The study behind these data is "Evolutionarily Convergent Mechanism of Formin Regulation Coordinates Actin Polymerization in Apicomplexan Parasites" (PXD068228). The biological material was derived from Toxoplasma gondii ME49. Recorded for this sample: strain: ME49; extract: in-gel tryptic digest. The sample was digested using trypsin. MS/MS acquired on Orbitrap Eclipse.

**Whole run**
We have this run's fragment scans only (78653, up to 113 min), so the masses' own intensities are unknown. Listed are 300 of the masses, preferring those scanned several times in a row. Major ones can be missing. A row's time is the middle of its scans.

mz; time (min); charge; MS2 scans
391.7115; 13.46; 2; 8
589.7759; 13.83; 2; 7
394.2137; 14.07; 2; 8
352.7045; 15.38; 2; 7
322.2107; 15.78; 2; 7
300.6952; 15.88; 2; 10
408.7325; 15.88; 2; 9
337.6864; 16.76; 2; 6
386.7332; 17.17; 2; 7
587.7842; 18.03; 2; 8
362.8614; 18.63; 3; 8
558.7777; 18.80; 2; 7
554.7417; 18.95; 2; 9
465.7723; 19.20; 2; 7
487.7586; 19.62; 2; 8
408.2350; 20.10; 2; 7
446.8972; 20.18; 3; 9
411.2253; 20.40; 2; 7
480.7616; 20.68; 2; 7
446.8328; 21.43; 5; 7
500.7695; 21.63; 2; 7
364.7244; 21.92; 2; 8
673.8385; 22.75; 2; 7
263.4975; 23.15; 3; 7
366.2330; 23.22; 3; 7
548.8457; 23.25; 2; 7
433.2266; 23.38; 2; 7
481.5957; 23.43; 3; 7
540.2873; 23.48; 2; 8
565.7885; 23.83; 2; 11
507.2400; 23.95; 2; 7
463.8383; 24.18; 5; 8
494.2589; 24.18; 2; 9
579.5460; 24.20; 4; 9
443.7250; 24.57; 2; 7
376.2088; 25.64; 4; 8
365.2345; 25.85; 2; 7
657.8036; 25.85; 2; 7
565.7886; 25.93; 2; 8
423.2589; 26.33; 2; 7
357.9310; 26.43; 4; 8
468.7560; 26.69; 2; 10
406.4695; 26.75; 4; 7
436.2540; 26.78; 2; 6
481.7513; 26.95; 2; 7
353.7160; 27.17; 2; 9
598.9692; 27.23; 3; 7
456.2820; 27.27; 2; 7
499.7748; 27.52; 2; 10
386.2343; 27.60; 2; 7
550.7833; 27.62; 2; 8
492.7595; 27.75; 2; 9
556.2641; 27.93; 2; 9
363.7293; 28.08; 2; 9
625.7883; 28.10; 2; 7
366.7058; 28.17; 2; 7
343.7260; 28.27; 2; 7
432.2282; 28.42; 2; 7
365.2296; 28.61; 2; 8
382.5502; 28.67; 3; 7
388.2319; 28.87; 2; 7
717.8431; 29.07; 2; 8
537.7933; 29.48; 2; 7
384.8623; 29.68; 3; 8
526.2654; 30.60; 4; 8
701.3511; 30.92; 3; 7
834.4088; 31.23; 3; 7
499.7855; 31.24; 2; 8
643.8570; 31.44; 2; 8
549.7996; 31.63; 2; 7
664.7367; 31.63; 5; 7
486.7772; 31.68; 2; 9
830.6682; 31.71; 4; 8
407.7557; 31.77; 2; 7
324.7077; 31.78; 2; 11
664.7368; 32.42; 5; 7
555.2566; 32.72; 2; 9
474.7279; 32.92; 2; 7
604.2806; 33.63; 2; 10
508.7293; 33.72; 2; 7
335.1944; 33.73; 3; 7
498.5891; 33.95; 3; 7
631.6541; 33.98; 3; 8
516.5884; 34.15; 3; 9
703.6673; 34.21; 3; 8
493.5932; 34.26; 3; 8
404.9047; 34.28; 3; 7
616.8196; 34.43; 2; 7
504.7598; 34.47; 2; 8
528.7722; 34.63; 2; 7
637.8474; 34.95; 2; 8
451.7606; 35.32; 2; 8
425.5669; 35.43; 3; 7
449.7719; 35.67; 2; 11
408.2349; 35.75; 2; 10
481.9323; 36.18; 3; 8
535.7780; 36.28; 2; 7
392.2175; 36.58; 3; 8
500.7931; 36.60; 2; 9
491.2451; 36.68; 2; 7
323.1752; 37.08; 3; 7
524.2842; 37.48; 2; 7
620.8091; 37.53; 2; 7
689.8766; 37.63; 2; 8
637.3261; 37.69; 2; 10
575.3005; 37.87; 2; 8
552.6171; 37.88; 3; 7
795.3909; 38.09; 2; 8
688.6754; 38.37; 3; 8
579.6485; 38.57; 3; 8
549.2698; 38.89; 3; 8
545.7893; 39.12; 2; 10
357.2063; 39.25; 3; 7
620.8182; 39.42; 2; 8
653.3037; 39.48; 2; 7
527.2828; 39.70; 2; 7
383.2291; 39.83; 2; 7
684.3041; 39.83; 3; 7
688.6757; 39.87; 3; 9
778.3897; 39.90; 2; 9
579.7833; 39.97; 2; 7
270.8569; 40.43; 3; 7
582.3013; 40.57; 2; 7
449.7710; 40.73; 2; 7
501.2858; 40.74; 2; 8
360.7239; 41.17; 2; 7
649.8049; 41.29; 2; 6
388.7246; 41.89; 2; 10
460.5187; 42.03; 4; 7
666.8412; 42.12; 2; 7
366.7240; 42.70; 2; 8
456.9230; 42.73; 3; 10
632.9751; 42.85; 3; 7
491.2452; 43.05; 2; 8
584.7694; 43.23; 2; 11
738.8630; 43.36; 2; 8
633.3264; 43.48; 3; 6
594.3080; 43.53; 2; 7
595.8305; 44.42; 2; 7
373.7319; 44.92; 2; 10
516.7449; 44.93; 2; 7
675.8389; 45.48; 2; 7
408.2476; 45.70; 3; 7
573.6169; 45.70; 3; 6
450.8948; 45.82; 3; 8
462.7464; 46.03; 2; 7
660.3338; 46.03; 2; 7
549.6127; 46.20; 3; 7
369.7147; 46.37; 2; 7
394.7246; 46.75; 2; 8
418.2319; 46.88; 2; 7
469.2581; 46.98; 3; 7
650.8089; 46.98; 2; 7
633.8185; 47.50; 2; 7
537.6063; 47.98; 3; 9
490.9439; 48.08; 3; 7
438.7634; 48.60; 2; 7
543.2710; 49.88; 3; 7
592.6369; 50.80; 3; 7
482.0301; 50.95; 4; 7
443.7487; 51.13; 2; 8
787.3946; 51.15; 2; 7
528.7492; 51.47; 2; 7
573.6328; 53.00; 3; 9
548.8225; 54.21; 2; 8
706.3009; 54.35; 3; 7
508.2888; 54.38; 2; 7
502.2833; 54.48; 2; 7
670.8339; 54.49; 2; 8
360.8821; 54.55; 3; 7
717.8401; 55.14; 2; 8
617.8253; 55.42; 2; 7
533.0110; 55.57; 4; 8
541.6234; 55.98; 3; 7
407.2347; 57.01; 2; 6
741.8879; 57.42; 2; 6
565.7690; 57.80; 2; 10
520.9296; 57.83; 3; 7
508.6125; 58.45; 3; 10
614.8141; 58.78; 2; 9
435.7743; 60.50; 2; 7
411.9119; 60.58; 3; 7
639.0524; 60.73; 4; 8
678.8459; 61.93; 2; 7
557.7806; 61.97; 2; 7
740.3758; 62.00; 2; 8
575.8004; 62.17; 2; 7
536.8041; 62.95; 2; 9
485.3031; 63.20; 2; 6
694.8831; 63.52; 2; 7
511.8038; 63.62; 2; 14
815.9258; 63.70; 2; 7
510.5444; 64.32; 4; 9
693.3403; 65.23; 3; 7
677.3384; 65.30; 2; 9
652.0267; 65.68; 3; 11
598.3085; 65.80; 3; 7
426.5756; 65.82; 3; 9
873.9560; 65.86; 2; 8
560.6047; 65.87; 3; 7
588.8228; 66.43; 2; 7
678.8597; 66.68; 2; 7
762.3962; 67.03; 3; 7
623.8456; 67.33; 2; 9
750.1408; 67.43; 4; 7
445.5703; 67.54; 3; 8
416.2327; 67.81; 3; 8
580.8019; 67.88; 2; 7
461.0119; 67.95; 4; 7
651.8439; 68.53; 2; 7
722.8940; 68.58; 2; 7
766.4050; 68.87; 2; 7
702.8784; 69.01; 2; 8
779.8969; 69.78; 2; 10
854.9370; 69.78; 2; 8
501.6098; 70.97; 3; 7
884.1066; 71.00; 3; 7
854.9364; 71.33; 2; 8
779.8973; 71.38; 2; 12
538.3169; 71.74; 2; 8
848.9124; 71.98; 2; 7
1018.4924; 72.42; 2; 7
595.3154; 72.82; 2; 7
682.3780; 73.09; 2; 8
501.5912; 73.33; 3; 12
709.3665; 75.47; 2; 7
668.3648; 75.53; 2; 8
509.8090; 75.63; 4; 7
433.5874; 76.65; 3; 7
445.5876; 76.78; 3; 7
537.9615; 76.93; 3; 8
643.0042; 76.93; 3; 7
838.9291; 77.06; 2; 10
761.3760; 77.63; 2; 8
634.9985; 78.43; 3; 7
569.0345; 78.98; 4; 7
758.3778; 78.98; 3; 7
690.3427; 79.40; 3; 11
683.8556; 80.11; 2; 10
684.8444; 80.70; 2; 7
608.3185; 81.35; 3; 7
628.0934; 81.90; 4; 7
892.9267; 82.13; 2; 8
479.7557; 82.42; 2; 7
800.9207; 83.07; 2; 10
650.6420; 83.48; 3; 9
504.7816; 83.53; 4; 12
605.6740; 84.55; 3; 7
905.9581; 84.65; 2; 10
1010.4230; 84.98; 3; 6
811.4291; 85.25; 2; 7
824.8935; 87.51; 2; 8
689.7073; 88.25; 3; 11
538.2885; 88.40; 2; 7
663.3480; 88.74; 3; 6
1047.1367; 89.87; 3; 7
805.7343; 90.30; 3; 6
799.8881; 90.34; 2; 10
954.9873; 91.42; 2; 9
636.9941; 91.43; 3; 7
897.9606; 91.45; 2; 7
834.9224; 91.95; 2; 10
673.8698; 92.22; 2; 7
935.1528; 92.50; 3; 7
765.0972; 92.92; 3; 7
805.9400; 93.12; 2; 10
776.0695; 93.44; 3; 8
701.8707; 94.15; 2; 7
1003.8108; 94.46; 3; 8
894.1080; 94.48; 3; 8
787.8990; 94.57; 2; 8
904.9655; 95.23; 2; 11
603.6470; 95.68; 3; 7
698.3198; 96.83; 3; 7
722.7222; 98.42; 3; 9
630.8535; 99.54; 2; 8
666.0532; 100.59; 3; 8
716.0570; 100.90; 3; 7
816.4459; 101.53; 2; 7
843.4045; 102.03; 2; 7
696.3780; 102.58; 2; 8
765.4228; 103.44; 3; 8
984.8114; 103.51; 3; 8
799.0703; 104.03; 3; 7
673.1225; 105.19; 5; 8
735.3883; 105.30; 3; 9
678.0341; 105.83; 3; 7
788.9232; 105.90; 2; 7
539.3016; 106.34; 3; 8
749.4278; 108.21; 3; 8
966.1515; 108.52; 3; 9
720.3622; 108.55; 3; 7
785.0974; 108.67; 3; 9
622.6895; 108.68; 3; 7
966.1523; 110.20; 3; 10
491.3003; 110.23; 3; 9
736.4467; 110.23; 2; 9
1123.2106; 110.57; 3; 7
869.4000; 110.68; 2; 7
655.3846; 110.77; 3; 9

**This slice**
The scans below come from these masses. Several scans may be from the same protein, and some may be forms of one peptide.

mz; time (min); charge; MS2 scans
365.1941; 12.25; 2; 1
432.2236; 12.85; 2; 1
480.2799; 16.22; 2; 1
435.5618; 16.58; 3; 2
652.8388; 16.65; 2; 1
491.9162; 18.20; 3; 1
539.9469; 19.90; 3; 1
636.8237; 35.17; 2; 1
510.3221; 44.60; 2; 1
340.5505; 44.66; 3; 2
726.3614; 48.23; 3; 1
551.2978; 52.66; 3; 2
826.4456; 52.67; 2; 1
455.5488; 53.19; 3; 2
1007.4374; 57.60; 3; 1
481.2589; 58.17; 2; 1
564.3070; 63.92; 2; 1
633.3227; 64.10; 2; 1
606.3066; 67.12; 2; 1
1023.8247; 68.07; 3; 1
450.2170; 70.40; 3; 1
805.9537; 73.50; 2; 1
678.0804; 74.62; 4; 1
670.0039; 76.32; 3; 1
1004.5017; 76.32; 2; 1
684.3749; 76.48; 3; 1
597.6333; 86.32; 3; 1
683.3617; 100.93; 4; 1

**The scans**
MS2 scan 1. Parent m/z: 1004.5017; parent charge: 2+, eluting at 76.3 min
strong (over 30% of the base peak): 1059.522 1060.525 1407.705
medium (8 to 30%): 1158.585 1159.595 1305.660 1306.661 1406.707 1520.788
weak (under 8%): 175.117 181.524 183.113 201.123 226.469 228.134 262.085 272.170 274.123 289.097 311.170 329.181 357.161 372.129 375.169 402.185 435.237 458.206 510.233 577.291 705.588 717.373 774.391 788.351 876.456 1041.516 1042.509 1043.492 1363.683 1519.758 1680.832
Marked peaks: 175.117 (y1 +R) | 272.170 (y2 +P) | 435.237 (y3 +Y) | 717.373 (y6 +PGQ) | 774.391 (y7 +G) | 1059.522 (y10 +PST) | 1158.585 (y11 +V) | 1305.660 (y12 +F) | 1406.707 (y13 +T) | 228.134 (b3 +GAV) | 329.181 (b4 +T) | 1041.516 (y10-18) | 1042.509 (y10-17) | 311.170 (b4-18) | 183.113 (internal-VT-18) | 201.123 (internal-VT) | 262.085 (internal-TC(+57.02)) | 274.123 (internal-C(+57.02)I) | 357.161 (internal-TC(+57.02)I-18) | 375.169 (internal-TC(+57.02)I) | 1060.525 (y10+i) | 1159.595 (y11+i)
First choice: GAVTC(+57.02)ITFVPSTGPGQYPR 99%
From: Myosin F (TGME49_278870, A0A125YRU2)

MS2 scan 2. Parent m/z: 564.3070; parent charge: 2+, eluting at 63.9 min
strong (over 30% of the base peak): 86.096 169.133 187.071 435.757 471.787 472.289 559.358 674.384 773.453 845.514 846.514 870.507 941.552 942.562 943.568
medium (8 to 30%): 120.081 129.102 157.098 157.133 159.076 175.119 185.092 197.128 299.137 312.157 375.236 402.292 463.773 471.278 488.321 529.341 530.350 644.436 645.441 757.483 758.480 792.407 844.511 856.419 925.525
Marked peaks: 175.119 (y1 +R) | 375.236 (y3 +LS) | 488.321 (y4 +L) | 559.358 (y5 +A) | 674.384 (y6 +D) | 773.453 (y7 +V) | 870.507 (y8 +P) | 435.757 (y8^2) | 941.552 (y9 +A) | 471.278 (y9^2) | 187.071 (b2 +GE) | 159.076 (a2) | 169.133 (internal-PV-28) | 197.128 (internal-PV) | 312.157 (internal-PVD) | 86.096 (imm. L/I) | 942.562 (y9+i)
First choice: GEAPVDALLSR 99%
From: Protein kinase domain-containing protein (TGME49_245580, S8ERI8)

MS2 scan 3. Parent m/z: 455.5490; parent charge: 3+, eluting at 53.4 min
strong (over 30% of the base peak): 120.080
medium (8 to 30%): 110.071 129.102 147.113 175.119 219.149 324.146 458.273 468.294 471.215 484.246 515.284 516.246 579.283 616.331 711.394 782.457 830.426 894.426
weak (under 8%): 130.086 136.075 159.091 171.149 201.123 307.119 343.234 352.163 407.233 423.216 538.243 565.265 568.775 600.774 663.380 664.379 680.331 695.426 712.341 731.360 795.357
Marked peaks: 147.113 (y1 +K) | 407.233 (y3 +M(+15.99)L) | 579.283 (y5 +GD) | 680.331 (y6 +T) | 795.357 (y7 +D) | 894.426 (y8 +V) | 516.246 (y9^2 +H) | 471.215 (b3 +FWH) | 129.102 (y1-18) | 130.086 (y1-17) | 343.234 (y3-64) | 515.284 (y5-64) | 616.331 (y6-64) | 731.360 (y7-64) | 830.426 (y8-64) | 484.246 (y9-64^2) | 600.774 (y10-17^2) | 324.146 (internal-WH) | 352.163 (internal-HVD) | 423.216 (internal-WHV) | 538.243 (internal-WHVD) | 110.071 (imm. H) | 120.080 (imm. F) | 159.091 (imm. W)
First choice: FWHVDTGDM(+15.99)LK 99%
From: Myosin F (TGME49_278870, A0A125YRU2)

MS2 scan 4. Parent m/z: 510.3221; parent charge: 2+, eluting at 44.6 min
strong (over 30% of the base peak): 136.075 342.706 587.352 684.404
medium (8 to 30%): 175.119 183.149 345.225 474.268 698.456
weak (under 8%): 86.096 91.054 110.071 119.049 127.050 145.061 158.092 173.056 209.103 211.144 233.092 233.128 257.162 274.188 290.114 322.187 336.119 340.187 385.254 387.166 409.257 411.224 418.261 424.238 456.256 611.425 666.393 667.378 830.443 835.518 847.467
Marked peaks: 175.119 (y1 +R) | 385.254 (y3 +PL) | 611.425 (y5 +LL) | 698.456 (y6 +S) | 835.518 (y7 +H) | 418.261 (y7^2) | 322.187 (b3 +IAH) | 158.092 (y1-17) | 409.257 (y7-18^2) | 86.096 (imm. L/I) | 110.071 (imm. H)
First choice: IAHSLLPLR 90%
From: Myosin F (TGME49_278870, A0A125YRU2)

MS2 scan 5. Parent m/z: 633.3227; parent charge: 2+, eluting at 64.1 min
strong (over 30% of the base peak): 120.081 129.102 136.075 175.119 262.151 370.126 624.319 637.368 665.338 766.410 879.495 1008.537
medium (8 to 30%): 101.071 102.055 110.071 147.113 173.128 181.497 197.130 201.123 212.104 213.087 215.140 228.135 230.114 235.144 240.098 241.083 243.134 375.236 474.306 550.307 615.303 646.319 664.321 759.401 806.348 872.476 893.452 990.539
Marked peaks: 175.119 (y1 +R) | 262.151 (y2 +S) | 375.236 (y3 +L) | 474.306 (y4 +V) | 637.368 (y5 +Y) | 766.410 (y6 +E) | 879.495 (y7 +L) | 1008.537 (y8 +E) | 240.098 (b2-18) | 241.083 (b2-17) | 370.126 (b3-17) | 101.071 (a1) | 230.114 (a2) | 624.319 (parent-18^2) | 173.128 (internal-LS-28) | 201.123 (internal-LS) | 215.140 (internal-EL-28) | 243.134 (internal-EL) | 102.055 (imm. E) | 136.075 (imm. Y)
First choice: QEELEYVLSR 99%
From: Protein kinase domain-containing protein (TGME49_245580, S8ERI8)

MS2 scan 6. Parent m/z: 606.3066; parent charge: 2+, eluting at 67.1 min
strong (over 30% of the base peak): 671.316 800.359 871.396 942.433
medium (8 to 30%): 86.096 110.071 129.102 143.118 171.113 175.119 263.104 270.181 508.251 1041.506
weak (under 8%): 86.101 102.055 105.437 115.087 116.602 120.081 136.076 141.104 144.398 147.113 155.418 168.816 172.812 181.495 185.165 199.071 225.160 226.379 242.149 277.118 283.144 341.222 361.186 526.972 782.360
Marked peaks: 175.119 (y1 +R) | 361.186 (y3 +AD) | 508.251 (y4 +F) | 671.316 (y5 +Y) | 800.359 (y6 +E) | 871.396 (y7 +A) | 942.433 (y8 +A) | 1041.506 (y9 +V) | 171.113 (b2 +GL) | 270.181 (b3 +V) | 341.222 (b4 +A) | 143.118 (a2) | 242.149 (internal-VAA) | 86.096 (imm. L/I) | 102.055 (imm. E) | 120.081 (imm. F) | 136.076 (imm. Y)
First choice: GLVAAEYFADR 99%
From: Protein kinase domain-containing protein (TGME49_245580, S8ERI8)

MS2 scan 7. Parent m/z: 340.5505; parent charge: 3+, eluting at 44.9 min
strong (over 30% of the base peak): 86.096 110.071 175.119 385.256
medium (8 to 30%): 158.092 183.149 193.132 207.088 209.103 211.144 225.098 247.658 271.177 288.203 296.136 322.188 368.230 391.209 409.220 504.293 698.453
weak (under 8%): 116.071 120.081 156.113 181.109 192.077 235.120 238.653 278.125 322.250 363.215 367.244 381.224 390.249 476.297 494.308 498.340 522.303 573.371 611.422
The same neutral mass as scan 4, in a different charge state and at about the same time. Shared peaks include scan 4's b3, y1, y3, y5 and y6.
Marked peaks: 175.119 (y1 +R) | 288.203 (y2 +L) | 385.256 (y3 +P) | 193.132 (y3^2) | 498.340 (y4 +L) | 611.422 (y5 +L) | 698.453 (y6 +S) | 322.188 (b3 +IAH) | 409.220 (b4 +S) | 522.303 (b5 +L) | 158.092 (y1-17) | 271.177 (y2-17) | 367.244 (y3-18) | 368.230 (y3-17) | 391.209 (b4-18) | 504.293 (b5-18) | 381.224 (a4) | 494.308 (a5) | 181.109 (internal-AH-28) | 183.149 (internal-LP-28) | 207.088 (internal-HS-18) | 209.103 (internal-AH) | 211.144 (internal-LP) | 225.098 (internal-HS) | 278.125 (internal-AHS-18) | 296.136 (internal-AHS) | 86.096 (imm. L/I) | 110.071 (imm. H)
First choice: IAHSLLPLR 99%
From: Myosin F (TGME49_278870, A0A125YRU2)

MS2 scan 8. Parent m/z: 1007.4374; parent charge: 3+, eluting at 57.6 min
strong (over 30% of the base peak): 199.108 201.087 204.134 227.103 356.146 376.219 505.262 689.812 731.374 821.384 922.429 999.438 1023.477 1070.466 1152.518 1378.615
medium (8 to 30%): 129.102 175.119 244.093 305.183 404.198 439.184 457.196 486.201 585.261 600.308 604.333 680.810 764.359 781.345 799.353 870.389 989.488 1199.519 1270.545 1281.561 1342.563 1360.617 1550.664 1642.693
Marked peaks: 204.134 (y2 +GK) | 305.183 (y3 +T) | 376.219 (y4 +A) | 505.262 (y5 +E) | 604.333 (y6 +V) | 764.359 (y7 +C(+57.02)) | 821.384 (y8 +G) | 922.429 (y9 +T) | 1023.477 (y10 +T) | 1152.518 (y11 +E) | 1281.561 (y12 +E) | 1378.615 (y13 +P) | 689.812 (y13^2) | 1550.664 (y15 +GD) | 799.353 (b10) | 870.389 (b11 +A) | 999.438 (b12 +E) | 1070.466 (b13 +A) | 1199.519 (b14 +E) | 1270.545 (b15 +A) | 1642.693 (b19) | 129.102 (y1-18) | 1360.617 (y13-18) | 680.810 (y13-18^2) | 781.345 (b10-18) | 199.108 (internal-PT) | 201.087 (internal-EA) | 227.103 (internal-PE) | 244.093 (internal-AGD) | 356.146 (internal-PEE) | 457.196 (internal-PEET)
First choice: GGVSGGPTGEAEAEAEAGDPEETTGC(+57.02)VEATGK 99%
From: Protein kinase domain-containing protein (TGME49_245580, S8ERI8)

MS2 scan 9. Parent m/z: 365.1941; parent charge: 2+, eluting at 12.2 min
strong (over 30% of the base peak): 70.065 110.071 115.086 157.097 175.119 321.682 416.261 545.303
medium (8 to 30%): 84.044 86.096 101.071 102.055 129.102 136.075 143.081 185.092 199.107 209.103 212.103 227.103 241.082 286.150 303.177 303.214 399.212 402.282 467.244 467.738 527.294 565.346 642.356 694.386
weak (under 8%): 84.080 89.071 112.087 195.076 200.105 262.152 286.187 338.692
Marked peaks: -
First choice: unassigned

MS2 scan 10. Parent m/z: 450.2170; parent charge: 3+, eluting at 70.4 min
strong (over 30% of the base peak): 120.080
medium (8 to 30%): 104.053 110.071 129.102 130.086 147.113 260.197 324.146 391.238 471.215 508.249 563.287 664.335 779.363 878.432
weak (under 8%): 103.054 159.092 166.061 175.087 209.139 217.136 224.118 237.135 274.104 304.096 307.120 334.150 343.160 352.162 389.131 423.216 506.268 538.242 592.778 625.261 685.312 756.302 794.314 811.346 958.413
Against scan 3, the neutral mass is about 16.00 Da lighter. The peaks in common include scan 3's b3 and y1. Shifted by that mass: that scan's y3 to 391.238, y5 to 563.287, y6 to 664.335, y7 to 779.363, y8 to 878.432.
Marked peaks: 147.113 (y1 +K) | 260.197 (y2 +L) | 391.238 (y3 +M) | 506.268 (y4 +D) | 563.287 (y5 +G) | 664.335 (y6 +T) | 779.363 (y7 +D) | 878.432 (y8 +V) | 508.249 (y9^2 +H) | 471.215 (b3 +FWH) | 685.312 (b5 +VD) | 343.160 (b5^2) | 958.413 (b8 +TGD) | 129.102 (y1-18) | 130.086 (y1-17) | 592.778 (y10-17^2) | 209.139 (internal-HV-28) | 237.135 (internal-HV) | 274.104 (internal-DTG) | 304.096 (internal-GDM) | 324.146 (internal-WH) | 352.162 (internal-HVD) | 389.131 (internal-DTGD) | 423.216 (internal-WHV) | 538.242 (internal-WHVD) | 104.053 (imm. M) | 110.071 (imm. H) | 120.080 (imm. F) | 159.092 (imm. W)
First choice: FWHVDTGDMLK 99%
From: Myosin F (TGME49_278870, A0A125YRU2)

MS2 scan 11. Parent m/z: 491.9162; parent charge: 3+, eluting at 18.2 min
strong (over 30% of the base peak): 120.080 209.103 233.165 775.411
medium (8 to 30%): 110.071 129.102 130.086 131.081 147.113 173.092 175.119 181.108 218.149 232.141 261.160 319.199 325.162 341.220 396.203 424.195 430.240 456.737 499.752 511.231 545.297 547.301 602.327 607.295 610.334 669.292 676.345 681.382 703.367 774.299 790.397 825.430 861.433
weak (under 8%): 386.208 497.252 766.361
Marked peaks: 147.113 (y1 +K) | 218.149 (y2 +A) | 319.199 (y3 +T) | 545.297 (y5 +PE) | 703.367 (y7 +AS) | 790.397 (y8 +S) | 861.433 (y9 +A) | 499.752 (y10^2 +H) | 607.295 (y13^2 +AGS) | 261.160 (b2 +FL) | 129.102 (y1-18) | 130.086 (y1-17) | 233.165 (a2) | 173.092 (internal-TA) | 181.108 (internal-HA-28) | 209.103 (internal-HA) | 110.071 (imm. H) | 120.080 (imm. F)
First choice: FLAGSHASASPETAK 99%
From: Protein kinase domain-containing protein (TGME49_245580, S8ERI8)

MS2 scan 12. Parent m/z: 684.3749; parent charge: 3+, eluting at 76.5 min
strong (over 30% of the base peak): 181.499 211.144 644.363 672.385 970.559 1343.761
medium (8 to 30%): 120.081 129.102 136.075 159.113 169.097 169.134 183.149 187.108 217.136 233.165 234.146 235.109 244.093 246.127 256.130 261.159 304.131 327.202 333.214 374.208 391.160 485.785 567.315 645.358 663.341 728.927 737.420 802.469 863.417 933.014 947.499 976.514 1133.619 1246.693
Marked peaks: 234.146 (y2 +SK) | 333.214 (y3 +V) | 644.363 (y6 +PVD) | 970.559 (y9 +PTK) | 485.785 (y9^2) | 1133.619 (y10 +Y) | 567.315 (y10^2) | 1343.761 (y12 +PL) | 672.385 (y12^2) | 728.927 (y13^2 +L) | 802.469 (y14^2 +F) | 933.014 (y17^2 +SSS) | 187.108 (b2 +VS) | 129.102 (y1-18) | 169.097 (b2-18) | 256.130 (b3-18) | 159.113 (a2) | 183.149 (internal-LP-28) | 211.144 (internal-LP) | 233.165 (internal-FL-28) | 235.109 (internal-SF) | 261.159 (internal-FL) | 327.202 (internal-PTK) | 374.208 (internal-PLY) | 120.081 (imm. F) | 136.075 (imm. Y)
First choice: VSSSSFLPLYPTKPVDVSK 99%
From: Protein kinase domain-containing protein (TGME49_245580, S8ERI8)

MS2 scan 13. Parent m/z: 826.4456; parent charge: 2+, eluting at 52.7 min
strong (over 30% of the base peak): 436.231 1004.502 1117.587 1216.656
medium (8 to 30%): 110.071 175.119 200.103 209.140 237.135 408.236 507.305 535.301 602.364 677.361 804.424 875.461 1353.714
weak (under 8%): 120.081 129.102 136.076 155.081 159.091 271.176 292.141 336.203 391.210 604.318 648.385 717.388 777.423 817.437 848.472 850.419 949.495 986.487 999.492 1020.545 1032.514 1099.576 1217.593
Marked peaks: 175.119 (y1 +R) | 602.364 (y5) | 717.388 (y6 +D) | 804.424 (y7 +S) | 875.461 (y8 +A) | 1004.502 (y9 +E) | 1117.587 (y10 +L) | 1216.656 (y11 +V) | 1353.714 (y12 +H) | 677.361 (y12^2) | 200.103 (b3 +AGA) | 436.231 (b5 +VH) | 535.301 (b6 +V) | 648.385 (b7 +L) | 777.423 (b8 +E) | 848.472 (b9 +A) | 271.176 (y2-17) | 986.487 (y9-18) | 1099.576 (y10-18) | 1032.514 (b11-18) | 408.236 (a5) | 507.305 (a6) | 817.437 (parent-18^2) | 209.140 (internal-VH-28) | 237.135 (internal-VH) | 336.203 (internal-VHV) | 110.071 (imm. H)
First choice: AGAVHVLEASDTVNIR 99%
From: Myosin F (TGME49_278870, A0A125YRU2)

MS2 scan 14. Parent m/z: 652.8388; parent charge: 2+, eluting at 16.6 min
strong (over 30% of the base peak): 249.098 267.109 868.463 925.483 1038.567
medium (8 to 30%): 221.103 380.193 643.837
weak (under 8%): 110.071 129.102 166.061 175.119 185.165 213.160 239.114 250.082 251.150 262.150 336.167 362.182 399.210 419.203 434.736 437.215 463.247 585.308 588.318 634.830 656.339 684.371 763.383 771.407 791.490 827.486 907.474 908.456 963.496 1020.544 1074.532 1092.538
Marked peaks: 175.119 (y1 +R) | 262.150 (y2 +S) | 399.210 (y3 +H) | 585.308 (y5 +SV) | 771.407 (y7 +SV) | 868.463 (y8 +P) | 434.736 (y8^2) | 925.483 (y9 +G) | 463.247 (y9^2) | 1038.567 (y10 +I) | 588.318 (y11^2 +H) | 267.109 (b2 +EH) | 380.193 (b3 +I) | 437.215 (b4 +G) | 907.474 (y9-18) | 908.456 (y9-17) | 249.098 (b2-18) | 362.182 (b3-18) | 419.203 (b4-18) | 239.114 (a2) | 643.837 (parent-18^2) | 251.150 (internal-HI) | 110.071 (imm. H)
First choice: EHIGPSVSVHSR 99%
From: Myosin F (TGME49_278870, A0A125YRU2)

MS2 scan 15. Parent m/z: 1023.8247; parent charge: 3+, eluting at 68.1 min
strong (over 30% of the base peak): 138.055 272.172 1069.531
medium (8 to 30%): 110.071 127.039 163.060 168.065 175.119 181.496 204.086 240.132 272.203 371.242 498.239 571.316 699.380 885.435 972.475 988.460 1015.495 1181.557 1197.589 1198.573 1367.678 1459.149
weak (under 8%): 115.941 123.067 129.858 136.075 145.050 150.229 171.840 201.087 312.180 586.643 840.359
Marked peaks: 175.119 (y1 +R) | 371.242 (y3 +PV) | 571.316 (y5 +AE) | 699.380 (y7 +AG) | 885.435 (y9 +AD) | 972.475 (y10 +S) | 1069.531 (y11 +P) | 1197.589 (y12 +Q) | 1367.678 (y14 +GL) | 201.087 (b2 +AE) | 136.075 (imm. Y)
First choice: AEVDAGASTAGGPQSPAAYGLQPSADAGAEPVR picked at isotope +1 60%; or AEVDAGASTAGGPESPAAYGLQPSADAGAEPVR 30%
Different peptides fit this precursor.

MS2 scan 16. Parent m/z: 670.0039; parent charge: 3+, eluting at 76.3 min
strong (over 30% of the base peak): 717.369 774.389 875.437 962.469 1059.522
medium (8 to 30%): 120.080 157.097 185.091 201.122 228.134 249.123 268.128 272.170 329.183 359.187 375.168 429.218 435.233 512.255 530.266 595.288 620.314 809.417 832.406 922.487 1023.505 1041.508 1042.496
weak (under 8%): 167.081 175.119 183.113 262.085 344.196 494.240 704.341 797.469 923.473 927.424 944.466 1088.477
The same neutral mass as scan 1, at another charge and at about the same time. Shared peaks include scan 1's b3, b4, y1, y2, y3, y6, y7 and y10.
Marked peaks: 175.119 (y1 +R) | 272.170 (y2 +P) | 435.233 (y3 +Y) | 620.314 (y5 +GQ) | 717.369 (y6 +P) | 359.187 (y6^2) | 774.389 (y7 +G) | 875.437 (y8 +T) | 962.469 (y9 +S) | 1059.522 (y10 +P) | 530.266 (y10^2) | 228.134 (b3 +GAV) | 329.183 (b4 +T) | 429.218 (y8-18^2) | 944.466 (y9-18) | 1041.508 (y10-18) | 1042.496 (y10-17) | 832.406 (b8-18) | 157.097 (internal-PS-28) | 167.081 (internal-PS-18) | 183.113 (internal-VT-18) | 185.091 (internal-PS) | 201.122 (internal-VT) | 249.123 (internal-TF) | 262.085 (internal-TC(+57.02)) | 344.196 (internal-FVP) | 375.168 (internal-TC(+57.02)I) | 120.080 (imm. F)
First choice: GAVTC(+57.02)ITFVPSTGPGQYPR 99%
From: Myosin F (TGME49_278870, A0A125YRU2)

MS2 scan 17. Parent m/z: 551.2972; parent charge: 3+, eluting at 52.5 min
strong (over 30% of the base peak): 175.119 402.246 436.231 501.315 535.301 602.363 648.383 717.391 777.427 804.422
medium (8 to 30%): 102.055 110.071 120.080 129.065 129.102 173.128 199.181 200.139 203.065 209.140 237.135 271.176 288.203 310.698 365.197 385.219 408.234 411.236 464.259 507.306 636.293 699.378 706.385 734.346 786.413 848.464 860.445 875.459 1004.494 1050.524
The same neutral mass as scan 13, in a different charge state and at about the same time. Recurring here: scan 13's b8, b9, y1, y5, y6, y7, y8 and y9.
Marked peaks: 175.119 (y1 +R) | 288.203 (y2 +I) | 402.246 (y3 +N) | 501.315 (y4 +V) | 602.363 (y5 +T) | 717.391 (y6 +D) | 804.422 (y7 +S) | 875.459 (y8 +A) | 1004.494 (y9 +E) | 129.065 (b2 +AG) | 436.231 (b5 +AVH) | 535.301 (b6 +V) | 648.383 (b7 +L) | 777.427 (b8 +E) | 848.464 (b9 +A) | 1050.524 (b11 +SD) | 271.176 (y2-17) | 385.219 (y3-17) | 699.378 (y6-18) | 786.413 (y7-18) | 408.234 (a5) | 507.306 (a6) | 203.065 (internal-SD) | 209.140 (internal-VH-28) | 237.135 (internal-VH) | 365.197 (internal-GAVH) | 102.055 (imm. E) | 110.071 (imm. H)
First choice: AGAVHVLEASDTVNIR 99%
From: Myosin F (TGME49_278870, A0A125YRU2)

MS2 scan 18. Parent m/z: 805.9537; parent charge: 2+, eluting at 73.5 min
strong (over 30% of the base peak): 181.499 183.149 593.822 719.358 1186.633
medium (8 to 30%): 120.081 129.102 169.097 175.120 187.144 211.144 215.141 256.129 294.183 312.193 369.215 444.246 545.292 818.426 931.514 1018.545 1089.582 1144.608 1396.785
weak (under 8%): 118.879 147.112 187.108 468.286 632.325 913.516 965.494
Marked peaks: 147.112 (y1 +K) | 444.246 (y4 +PEA) | 545.292 (y5 +T) | 632.325 (y6 +S) | 719.358 (y7 +S) | 818.426 (y8 +V) | 931.514 (y9 +L) | 1018.545 (y10 +S) | 1089.582 (y11 +A) | 1186.633 (y12 +P) | 593.822 (y12^2) | 1396.785 (y14 +PL) | 215.141 (b2 +LT) | 312.193 (b3 +P) | 129.102 (y1-18) | 294.183 (b3-18) | 187.144 (a2) | 169.097 (internal-PA) | 183.149 (internal-PL-28) | 187.108 (internal-VS) | 211.144 (internal-PL) | 256.129 (internal-PAS) | 369.215 (internal-LPAS) | 468.286 (internal-PASLV)
First choice: LTPLPASLVSSTPEAK 99%
From: Protein kinase domain-containing protein (TGME49_245580, S8ERI8)

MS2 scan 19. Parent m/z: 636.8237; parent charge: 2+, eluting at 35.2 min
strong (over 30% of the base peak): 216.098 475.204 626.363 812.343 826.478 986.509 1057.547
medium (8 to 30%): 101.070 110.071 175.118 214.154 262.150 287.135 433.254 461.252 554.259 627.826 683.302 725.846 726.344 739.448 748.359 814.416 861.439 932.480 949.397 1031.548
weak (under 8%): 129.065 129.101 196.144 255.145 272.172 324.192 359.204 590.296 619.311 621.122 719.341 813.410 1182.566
Marked peaks: 175.118 (y1 +R) | 272.172 (y2 +P) | 359.204 (y3 +S) | 626.363 (y6 +PVA) | 739.448 (y7 +L) | 826.478 (y8 +S) | 986.509 (y9 +C(+57.02)) | 1057.547 (y10 +A) | 216.098 (b2 +TN) | 287.135 (b3 +A) | 255.145 (y2-17)
First choice: TNAC(+57.02)SLPVASPR 99%
From: Protein kinase domain-containing protein (TGME49_245580, S8ERI8)

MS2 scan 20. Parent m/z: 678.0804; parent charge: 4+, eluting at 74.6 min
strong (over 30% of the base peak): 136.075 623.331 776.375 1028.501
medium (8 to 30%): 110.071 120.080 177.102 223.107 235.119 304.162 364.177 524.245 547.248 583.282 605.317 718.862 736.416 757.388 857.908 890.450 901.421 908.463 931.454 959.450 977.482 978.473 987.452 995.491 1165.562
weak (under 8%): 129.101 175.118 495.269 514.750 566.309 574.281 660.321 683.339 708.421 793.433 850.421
Marked peaks: 175.118 (y1 +R) | 304.162 (y2 +E) | 547.248 (y5 +GGE) | 757.388 (y7 +PL) | 931.454 (y9 +SS) | 1028.501 (y10 +P) | 514.750 (y10^2) | 1165.562 (y11 +H) | 583.282 (y11^2) | 683.339 (y13^2 +TV) | 718.862 (y14^2 +A) | 776.375 (y15^2 +D) | 857.908 (y16^2 +Y) | 901.421 (y17^2 +S) | 987.452 (y19^2 +GD) | 235.119 (b2 +HP) | 495.269 (b4 +FL) | 566.309 (b5 +A) | 623.331 (b6 +G) | 736.416 (b7 +L) | 793.433 (b8 +G) | 908.463 (b9 +D) | 995.491 (b10 +S) | 574.281 (y11-18^2) | 364.177 (b3-18) | 605.317 (b6-18) | 890.450 (b9-18) | 977.482 (b10-18) | 708.421 (a7) | 110.071 (imm. H) | 120.080 (imm. F) | 136.075 (imm. Y)
First choice: HPFLAGLGDSYDATVHPSSPLGGEER 99%
From: Protein kinase domain-containing protein (TGME49_245580, S8ERI8)

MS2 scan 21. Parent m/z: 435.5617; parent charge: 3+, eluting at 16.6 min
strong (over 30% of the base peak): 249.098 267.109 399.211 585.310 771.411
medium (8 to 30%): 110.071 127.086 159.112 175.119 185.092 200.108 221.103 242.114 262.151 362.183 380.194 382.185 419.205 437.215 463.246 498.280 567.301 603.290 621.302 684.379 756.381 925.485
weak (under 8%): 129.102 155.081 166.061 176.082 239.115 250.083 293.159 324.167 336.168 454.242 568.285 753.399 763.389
The same neutral mass as scan 14, at another charge and at about the same time. Shared peaks include that scan's b4, y1, y2, y3, y5, y7, y9 and y9^2.
Marked peaks: 175.119 (y1 +R) | 262.151 (y2 +S) | 399.211 (y3 +H) | 200.108 (y3^2) | 498.280 (y4 +V) | 585.310 (y5 +S) | 293.159 (y5^2) | 684.379 (y6 +V) | 771.411 (y7 +S) | 925.485 (y9 +GP) | 463.246 (y9^2) | 267.109 (b2 +EH) | 380.194 (b3 +I) | 437.215 (b4 +G) | 621.302 (b6 +PS) | 382.185 (y3-17) | 567.301 (y5-18) | 568.285 (y5-17) | 753.399 (y7-18) | 454.242 (y9-18^2) | 249.098 (b2-18) | 362.183 (b3-18) | 419.205 (b4-18) | 603.290 (b6-18) | 239.115 (a2) | 127.086 (internal-GP-28) | 155.081 (internal-GP) | 185.092 (internal-PS) | 242.114 (internal-GPS) | 324.167 (internal-SVH) | 110.071 (imm. H)
First choice: EHIGPSVSVHSR 99%
From: Myosin F (TGME49_278870, A0A125YRU2)

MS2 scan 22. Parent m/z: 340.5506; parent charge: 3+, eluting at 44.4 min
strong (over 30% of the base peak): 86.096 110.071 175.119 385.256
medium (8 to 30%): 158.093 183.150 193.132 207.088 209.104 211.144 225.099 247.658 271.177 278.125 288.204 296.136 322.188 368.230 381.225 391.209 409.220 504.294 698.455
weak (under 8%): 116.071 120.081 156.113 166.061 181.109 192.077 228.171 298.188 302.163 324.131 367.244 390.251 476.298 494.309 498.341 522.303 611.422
The same precursor as scan 7 and at about the same time. The peaks in common include that scan's b5, y1, y2, y3, y3^2, y4, y5 and y6.
Marked peaks: 175.119 (y1 +R) | 288.204 (y2 +L) | 385.256 (y3 +P) | 193.132 (y3^2) | 498.341 (y4 +L) | 611.422 (y5 +L) | 698.455 (y6 +S) | 322.188 (b3 +IAH) | 409.220 (b4 +S) | 522.303 (b5 +L) | 158.093 (y1-17) | 271.177 (y2-17) | 367.244 (y3-18) | 368.230 (y3-17) | 391.209 (b4-18) | 504.294 (b5-18) | 381.225 (a4) | 494.309 (a5) | 181.109 (internal-AH-28) | 183.150 (internal-LP-28) | 207.088 (internal-HS-18) | 209.104 (internal-AH) | 211.144 (internal-LP) | 225.099 (internal-HS) | 278.125 (internal-AHS-18) | 296.136 (internal-AHS) | 86.096 (imm. L/I) | 110.071 (imm. H)
First choice: IAHSLLPLR 99%
From: Myosin F (TGME49_278870, A0A125YRU2)

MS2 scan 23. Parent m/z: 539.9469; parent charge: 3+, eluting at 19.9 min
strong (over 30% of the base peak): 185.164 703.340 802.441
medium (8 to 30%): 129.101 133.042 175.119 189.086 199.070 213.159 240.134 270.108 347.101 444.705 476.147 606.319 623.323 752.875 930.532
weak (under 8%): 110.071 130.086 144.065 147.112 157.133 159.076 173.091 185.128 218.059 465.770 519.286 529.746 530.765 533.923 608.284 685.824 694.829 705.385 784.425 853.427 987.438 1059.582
Marked peaks: 175.119 (y1 +R) | 519.286 (y5) | 606.319 (y6 +S) | 705.385 (y7 +V) | 802.441 (y8 +P) | 930.532 (y9 +K) | 465.770 (y9^2) | 1059.582 (y10 +E) | 623.323 (y12^2 +GE) | 703.340 (y13^2 +C(+57.02)) | 752.875 (y14^2 +V) | 213.159 (b2 +IV) | 784.425 (y8-18) | 694.829 (y13-17^2) | 185.164 (a2) | 218.059 (internal-C(+57.02)G) | 347.101 (internal-C(+57.02)GE) | 476.147 (internal-C(+57.02)GEE) | 133.042 (imm. C(cam))
First choice: IVC(+57.02)GEEKPVSSSVAR 99%
From: Protein kinase domain-containing protein (TGME49_245580, S8ERI8)

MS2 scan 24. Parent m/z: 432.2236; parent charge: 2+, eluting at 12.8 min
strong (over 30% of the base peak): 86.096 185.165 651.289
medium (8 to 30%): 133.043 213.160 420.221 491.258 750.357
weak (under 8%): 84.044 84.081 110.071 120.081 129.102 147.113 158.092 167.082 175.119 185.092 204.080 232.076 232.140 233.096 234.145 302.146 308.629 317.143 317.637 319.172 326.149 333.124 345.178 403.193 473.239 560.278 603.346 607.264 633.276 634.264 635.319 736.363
Marked peaks: 175.119 (y1 +R) | 232.140 (y2 +G) | 319.172 (y3 +S) | 420.221 (y4 +T) | 491.258 (y5 +A) | 651.289 (y6 +C(+57.02)) | 326.149 (y6^2) | 750.357 (y7 +V) | 213.160 (b2 +LV) | 158.092 (y1-17) | 302.146 (y3-17) | 403.193 (y4-17) | 633.276 (y6-18) | 634.264 (y6-17) | 317.143 (y6-18^2) | 317.637 (y6-17^2) | 185.165 (a2) | 204.080 (internal-C(+57.02)A-28) | 232.076 (internal-C(+57.02)A) | 333.124 (internal-C(+57.02)AT) | 86.096 (imm. L/I) | 133.043 (imm. C(cam))
First choice: LVC(+57.02)ATSGR 99%
From: Myosin F (TGME49_278870, A0A125YRU2)

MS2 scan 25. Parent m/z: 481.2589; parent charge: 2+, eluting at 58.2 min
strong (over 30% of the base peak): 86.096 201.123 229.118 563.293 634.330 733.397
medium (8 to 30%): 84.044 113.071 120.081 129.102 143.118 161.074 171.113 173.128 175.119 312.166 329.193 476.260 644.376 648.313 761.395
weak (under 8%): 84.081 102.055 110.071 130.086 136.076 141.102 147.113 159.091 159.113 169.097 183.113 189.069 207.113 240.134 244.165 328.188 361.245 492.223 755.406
Marked peaks: 175.119 (y1 +R) | 329.193 (y3 +PG) | 476.260 (y4 +F) | 563.293 (y5 +S) | 634.330 (y6 +A) | 733.397 (y7 +V) | 229.118 (b2 +DL) | 328.188 (b3 +V) | 312.166 (y3-17) | 201.123 (a2) | 143.118 (internal-VA-28) | 171.113 (internal-VA) | 86.096 (imm. L/I) | 120.081 (imm. F)
First choice: DLVASFPGR 99%
From: Protein kinase domain-containing protein (TGME49_245580, S8ERI8)

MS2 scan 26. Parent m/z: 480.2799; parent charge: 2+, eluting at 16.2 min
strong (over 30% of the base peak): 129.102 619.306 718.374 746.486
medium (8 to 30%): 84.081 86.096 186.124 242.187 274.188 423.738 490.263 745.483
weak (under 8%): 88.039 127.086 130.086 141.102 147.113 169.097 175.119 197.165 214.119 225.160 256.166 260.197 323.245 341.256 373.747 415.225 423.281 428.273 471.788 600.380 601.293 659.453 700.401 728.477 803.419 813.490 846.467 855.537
Marked peaks: 175.119 (y1 +R) | 274.188 (y2 +V) | 490.263 (y4 +SE) | 619.306 (y5 +E) | 718.374 (y6 +V) | 846.467 (y7 +K) | 423.738 (y7^2) | 242.187 (b2 +LK) | 341.256 (b3 +V) | 601.293 (y5-18) | 415.225 (y7-17^2) | 225.160 (b2-17) | 323.245 (b3-18) | 84.081 (imm. K-17) | 86.096 (imm. L/I)
First choice: LKVESEVR 99%
From: Myosin F (TGME49_278870, A0A125YRU2)

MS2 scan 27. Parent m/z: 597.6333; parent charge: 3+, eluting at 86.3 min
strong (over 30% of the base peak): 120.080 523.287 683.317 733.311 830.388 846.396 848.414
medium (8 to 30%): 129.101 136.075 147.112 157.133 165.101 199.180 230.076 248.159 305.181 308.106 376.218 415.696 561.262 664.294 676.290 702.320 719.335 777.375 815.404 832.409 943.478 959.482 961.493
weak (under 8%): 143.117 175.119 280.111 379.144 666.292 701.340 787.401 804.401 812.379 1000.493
Marked peaks: 147.112 (y1 +K) | 248.159 (y2 +T) | 305.181 (y3 +G) | 376.218 (y4 +A) | 523.287 (y5 +F) | 683.317 (y6 +C(+57.02)) | 830.388 (y7 +F) | 415.696 (y7^2) | 943.478 (y8 +L) | 1000.493 (y9 +G) | 666.292 (y12^2 +DDT) | 848.414 (b8) | 961.493 (b9 +L) | 129.101 (y1-18) | 812.379 (y7-18) | 157.133 (a2) | 280.111 (internal-FC(+57.02)-28) | 308.106 (internal-FC(+57.02)) | 379.144 (internal-C(+57.02)FA) | 120.080 (imm. F)
First choice: ALKFDDTGLFC(+57.02)FAGTK 99%
From: Myosin F (TGME49_278870, A0A125YRU2)

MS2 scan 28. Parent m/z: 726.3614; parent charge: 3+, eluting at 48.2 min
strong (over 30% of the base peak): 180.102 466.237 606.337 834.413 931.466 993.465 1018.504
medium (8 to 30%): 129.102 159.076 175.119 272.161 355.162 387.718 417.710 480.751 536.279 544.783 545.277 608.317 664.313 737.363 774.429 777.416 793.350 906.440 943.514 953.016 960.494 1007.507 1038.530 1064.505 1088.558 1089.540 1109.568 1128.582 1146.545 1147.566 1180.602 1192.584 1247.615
Marked peaks: 175.119 (y1 +R) | 608.317 (y5) | 737.363 (y6 +E) | 834.413 (y7 +P) | 417.710 (y7^2) | 931.466 (y8 +P) | 466.237 (y8^2) | 1018.504 (y9 +S) | 1089.540 (y10 +A) | 545.277 (y10^2) | 1146.545 (y11 +G) | 606.337 (b6) | 774.429 (b8 +PA) | 387.718 (b8^2) | 960.494 (b10 +AD) | 480.751 (b10^2) | 1088.558 (b12 +AG) | 544.783 (b12^2) | 993.465 (b21-17^2) | 159.076 (internal-AS) | 355.162 (internal-PAAD)
First choice: LHGVQAPAADAGASPPETGQFR 99%
From: Protein kinase domain-containing protein (TGME49_245580, S8ERI8)

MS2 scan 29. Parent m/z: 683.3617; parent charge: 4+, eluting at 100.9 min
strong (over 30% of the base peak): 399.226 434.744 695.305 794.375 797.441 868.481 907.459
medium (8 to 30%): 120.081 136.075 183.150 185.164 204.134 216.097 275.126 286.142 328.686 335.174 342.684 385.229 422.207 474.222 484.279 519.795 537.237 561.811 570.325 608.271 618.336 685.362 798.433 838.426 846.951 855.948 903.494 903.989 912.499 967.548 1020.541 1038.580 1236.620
Marked peaks: 204.134 (y2 +GK) | 335.174 (y3 +M) | 422.207 (y4 +S) | 537.237 (y5 +D) | 608.271 (y6 +A) | 695.305 (y7 +S) | 794.375 (y8 +V) | 907.459 (y9 +L) | 1020.541 (y10 +L) | 1236.620 (y12 +DT) | 275.126 (b2 +HH) | 474.222 (b4 +QA) | 286.142 (b5^2 +P) | 342.684 (b6^2 +I) | 797.441 (b7 +L) | 399.226 (b7^2) | 868.481 (b8 +A) | 434.744 (b8^2) | 967.548 (b9 +V) | 484.279 (b9^2) | 1038.580 (b10 +A) | 519.795 (b10^2) | 570.325 (b11^2 +T) | 855.948 (b16^2) | 912.499 (b17^2 +L) | 838.426 (y16-17^2) | 561.811 (b11-17^2) | 618.336 (b12-18^2) | 846.951 (b16-18^2) | 903.494 (b17-18^2) | 903.989 (b17-17^2) | 216.097 (internal-TN)
First choice: HHQAPILAVATNLQDTLLVSADSMGK 99%
From: Myosin F (TGME49_278870, A0A125YRU2)

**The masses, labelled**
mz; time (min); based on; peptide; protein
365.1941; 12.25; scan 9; unknown; -
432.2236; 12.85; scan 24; LVC(+57.02)ATSGR; Myosin F (A0A125YRU2)
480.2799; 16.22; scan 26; LKVESEVR; Myosin F (A0A125YRU2)
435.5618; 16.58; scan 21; EHIGPSVSVHSR; Myosin F (A0A125YRU2)
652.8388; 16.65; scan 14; EHIGPSVSVHSR; Myosin F (A0A125YRU2)
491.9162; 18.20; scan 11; FLAGSHASASPETAK; Protein kinase domain-containing protein (S8ERI8)
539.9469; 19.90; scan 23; IVC(+57.02)GEEKPVSSSVAR; Protein kinase domain-containing protein (S8ERI8)
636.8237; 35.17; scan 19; TNAC(+57.02)SLPVASPR; Protein kinase domain-containing protein (S8ERI8)
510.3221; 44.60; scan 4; IAHSLLPLR; Myosin F (A0A125YRU2)
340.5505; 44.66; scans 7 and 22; IAHSLLPLR; Myosin F (A0A125YRU2)
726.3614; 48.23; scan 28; LHGVQAPAADAGASPPETGQFR; Protein kinase domain-containing protein (S8ERI8)
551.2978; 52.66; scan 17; AGAVHVLEASDTVNIR; Myosin F (A0A125YRU2)
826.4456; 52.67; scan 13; AGAVHVLEASDTVNIR; Myosin F (A0A125YRU2)
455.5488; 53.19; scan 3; FWHVDTGDM(+15.99)LK; Myosin F (A0A125YRU2)
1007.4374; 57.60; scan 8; GGVSGGPTGEAEAEAEAGDPEETTGC(+57.02)VEATGK; Protein kinase domain-containing protein (S8ERI8)
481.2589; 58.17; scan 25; DLVASFPGR; Protein kinase domain-containing protein (S8ERI8)
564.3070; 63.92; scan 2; GEAPVDALLSR; Protein kinase domain-containing protein (S8ERI8)
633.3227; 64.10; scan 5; QEELEYVLSR; Protein kinase domain-containing protein (S8ERI8)
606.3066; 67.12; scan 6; GLVAAEYFADR; Protein kinase domain-containing protein (S8ERI8)
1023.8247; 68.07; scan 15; AEVDAGASTAGGPQSPAAYGLQPSADAGAEPVR picked at isotope +1 (uncertain); -
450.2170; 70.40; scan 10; FWHVDTGDMLK; Myosin F (A0A125YRU2)
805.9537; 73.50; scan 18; LTPLPASLVSSTPEAK; Protein kinase domain-containing protein (S8ERI8)
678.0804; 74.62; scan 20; HPFLAGLGDSYDATVHPSSPLGGEER; Protein kinase domain-containing protein (S8ERI8)
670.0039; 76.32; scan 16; GAVTC(+57.02)ITFVPSTGPGQYPR; Myosin F (A0A125YRU2)
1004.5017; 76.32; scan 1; GAVTC(+57.02)ITFVPSTGPGQYPR; Myosin F (A0A125YRU2)
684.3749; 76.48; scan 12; VSSSSFLPLYPTKPVDVSK; Protein kinase domain-containing protein (S8ERI8)
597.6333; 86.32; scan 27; ALKFDDTGLFC(+57.02)FAGTK; Myosin F (A0A125YRU2)
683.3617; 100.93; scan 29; HHQAPILAVATNLQDTLLVSADSMGK; Myosin F (A0A125YRU2)

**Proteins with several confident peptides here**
- Scans 1, 3, 4, 7, 10, 13, 14, 16, 17, 21, 22, 24, 26, 27 and 29: 9 peptides of Myosin F (TGME49_278870, A0A125YRU2). These scans cover residues 1660-1671, 1702-1712, 1744-1751, 1756-1795, 1805-1823, 1858-1866 and 1904-1929 of its 1953 residues.
- Scans 2, 5, 6, 8, 11, 12, 18, 19, 20, 23, 25 and 28: 12 peptides of Protein kinase domain-containing protein (TGME49_245580, S8ERI8). These scans cover residues 271-292, 457-472, 561-575, 1150-1161, 1217-1227, 1233-1241, 1249-1280, 1658-1667, 1722-1740, 1753-1767, 1817-1842 and 2252-2262 of its 2335 residues.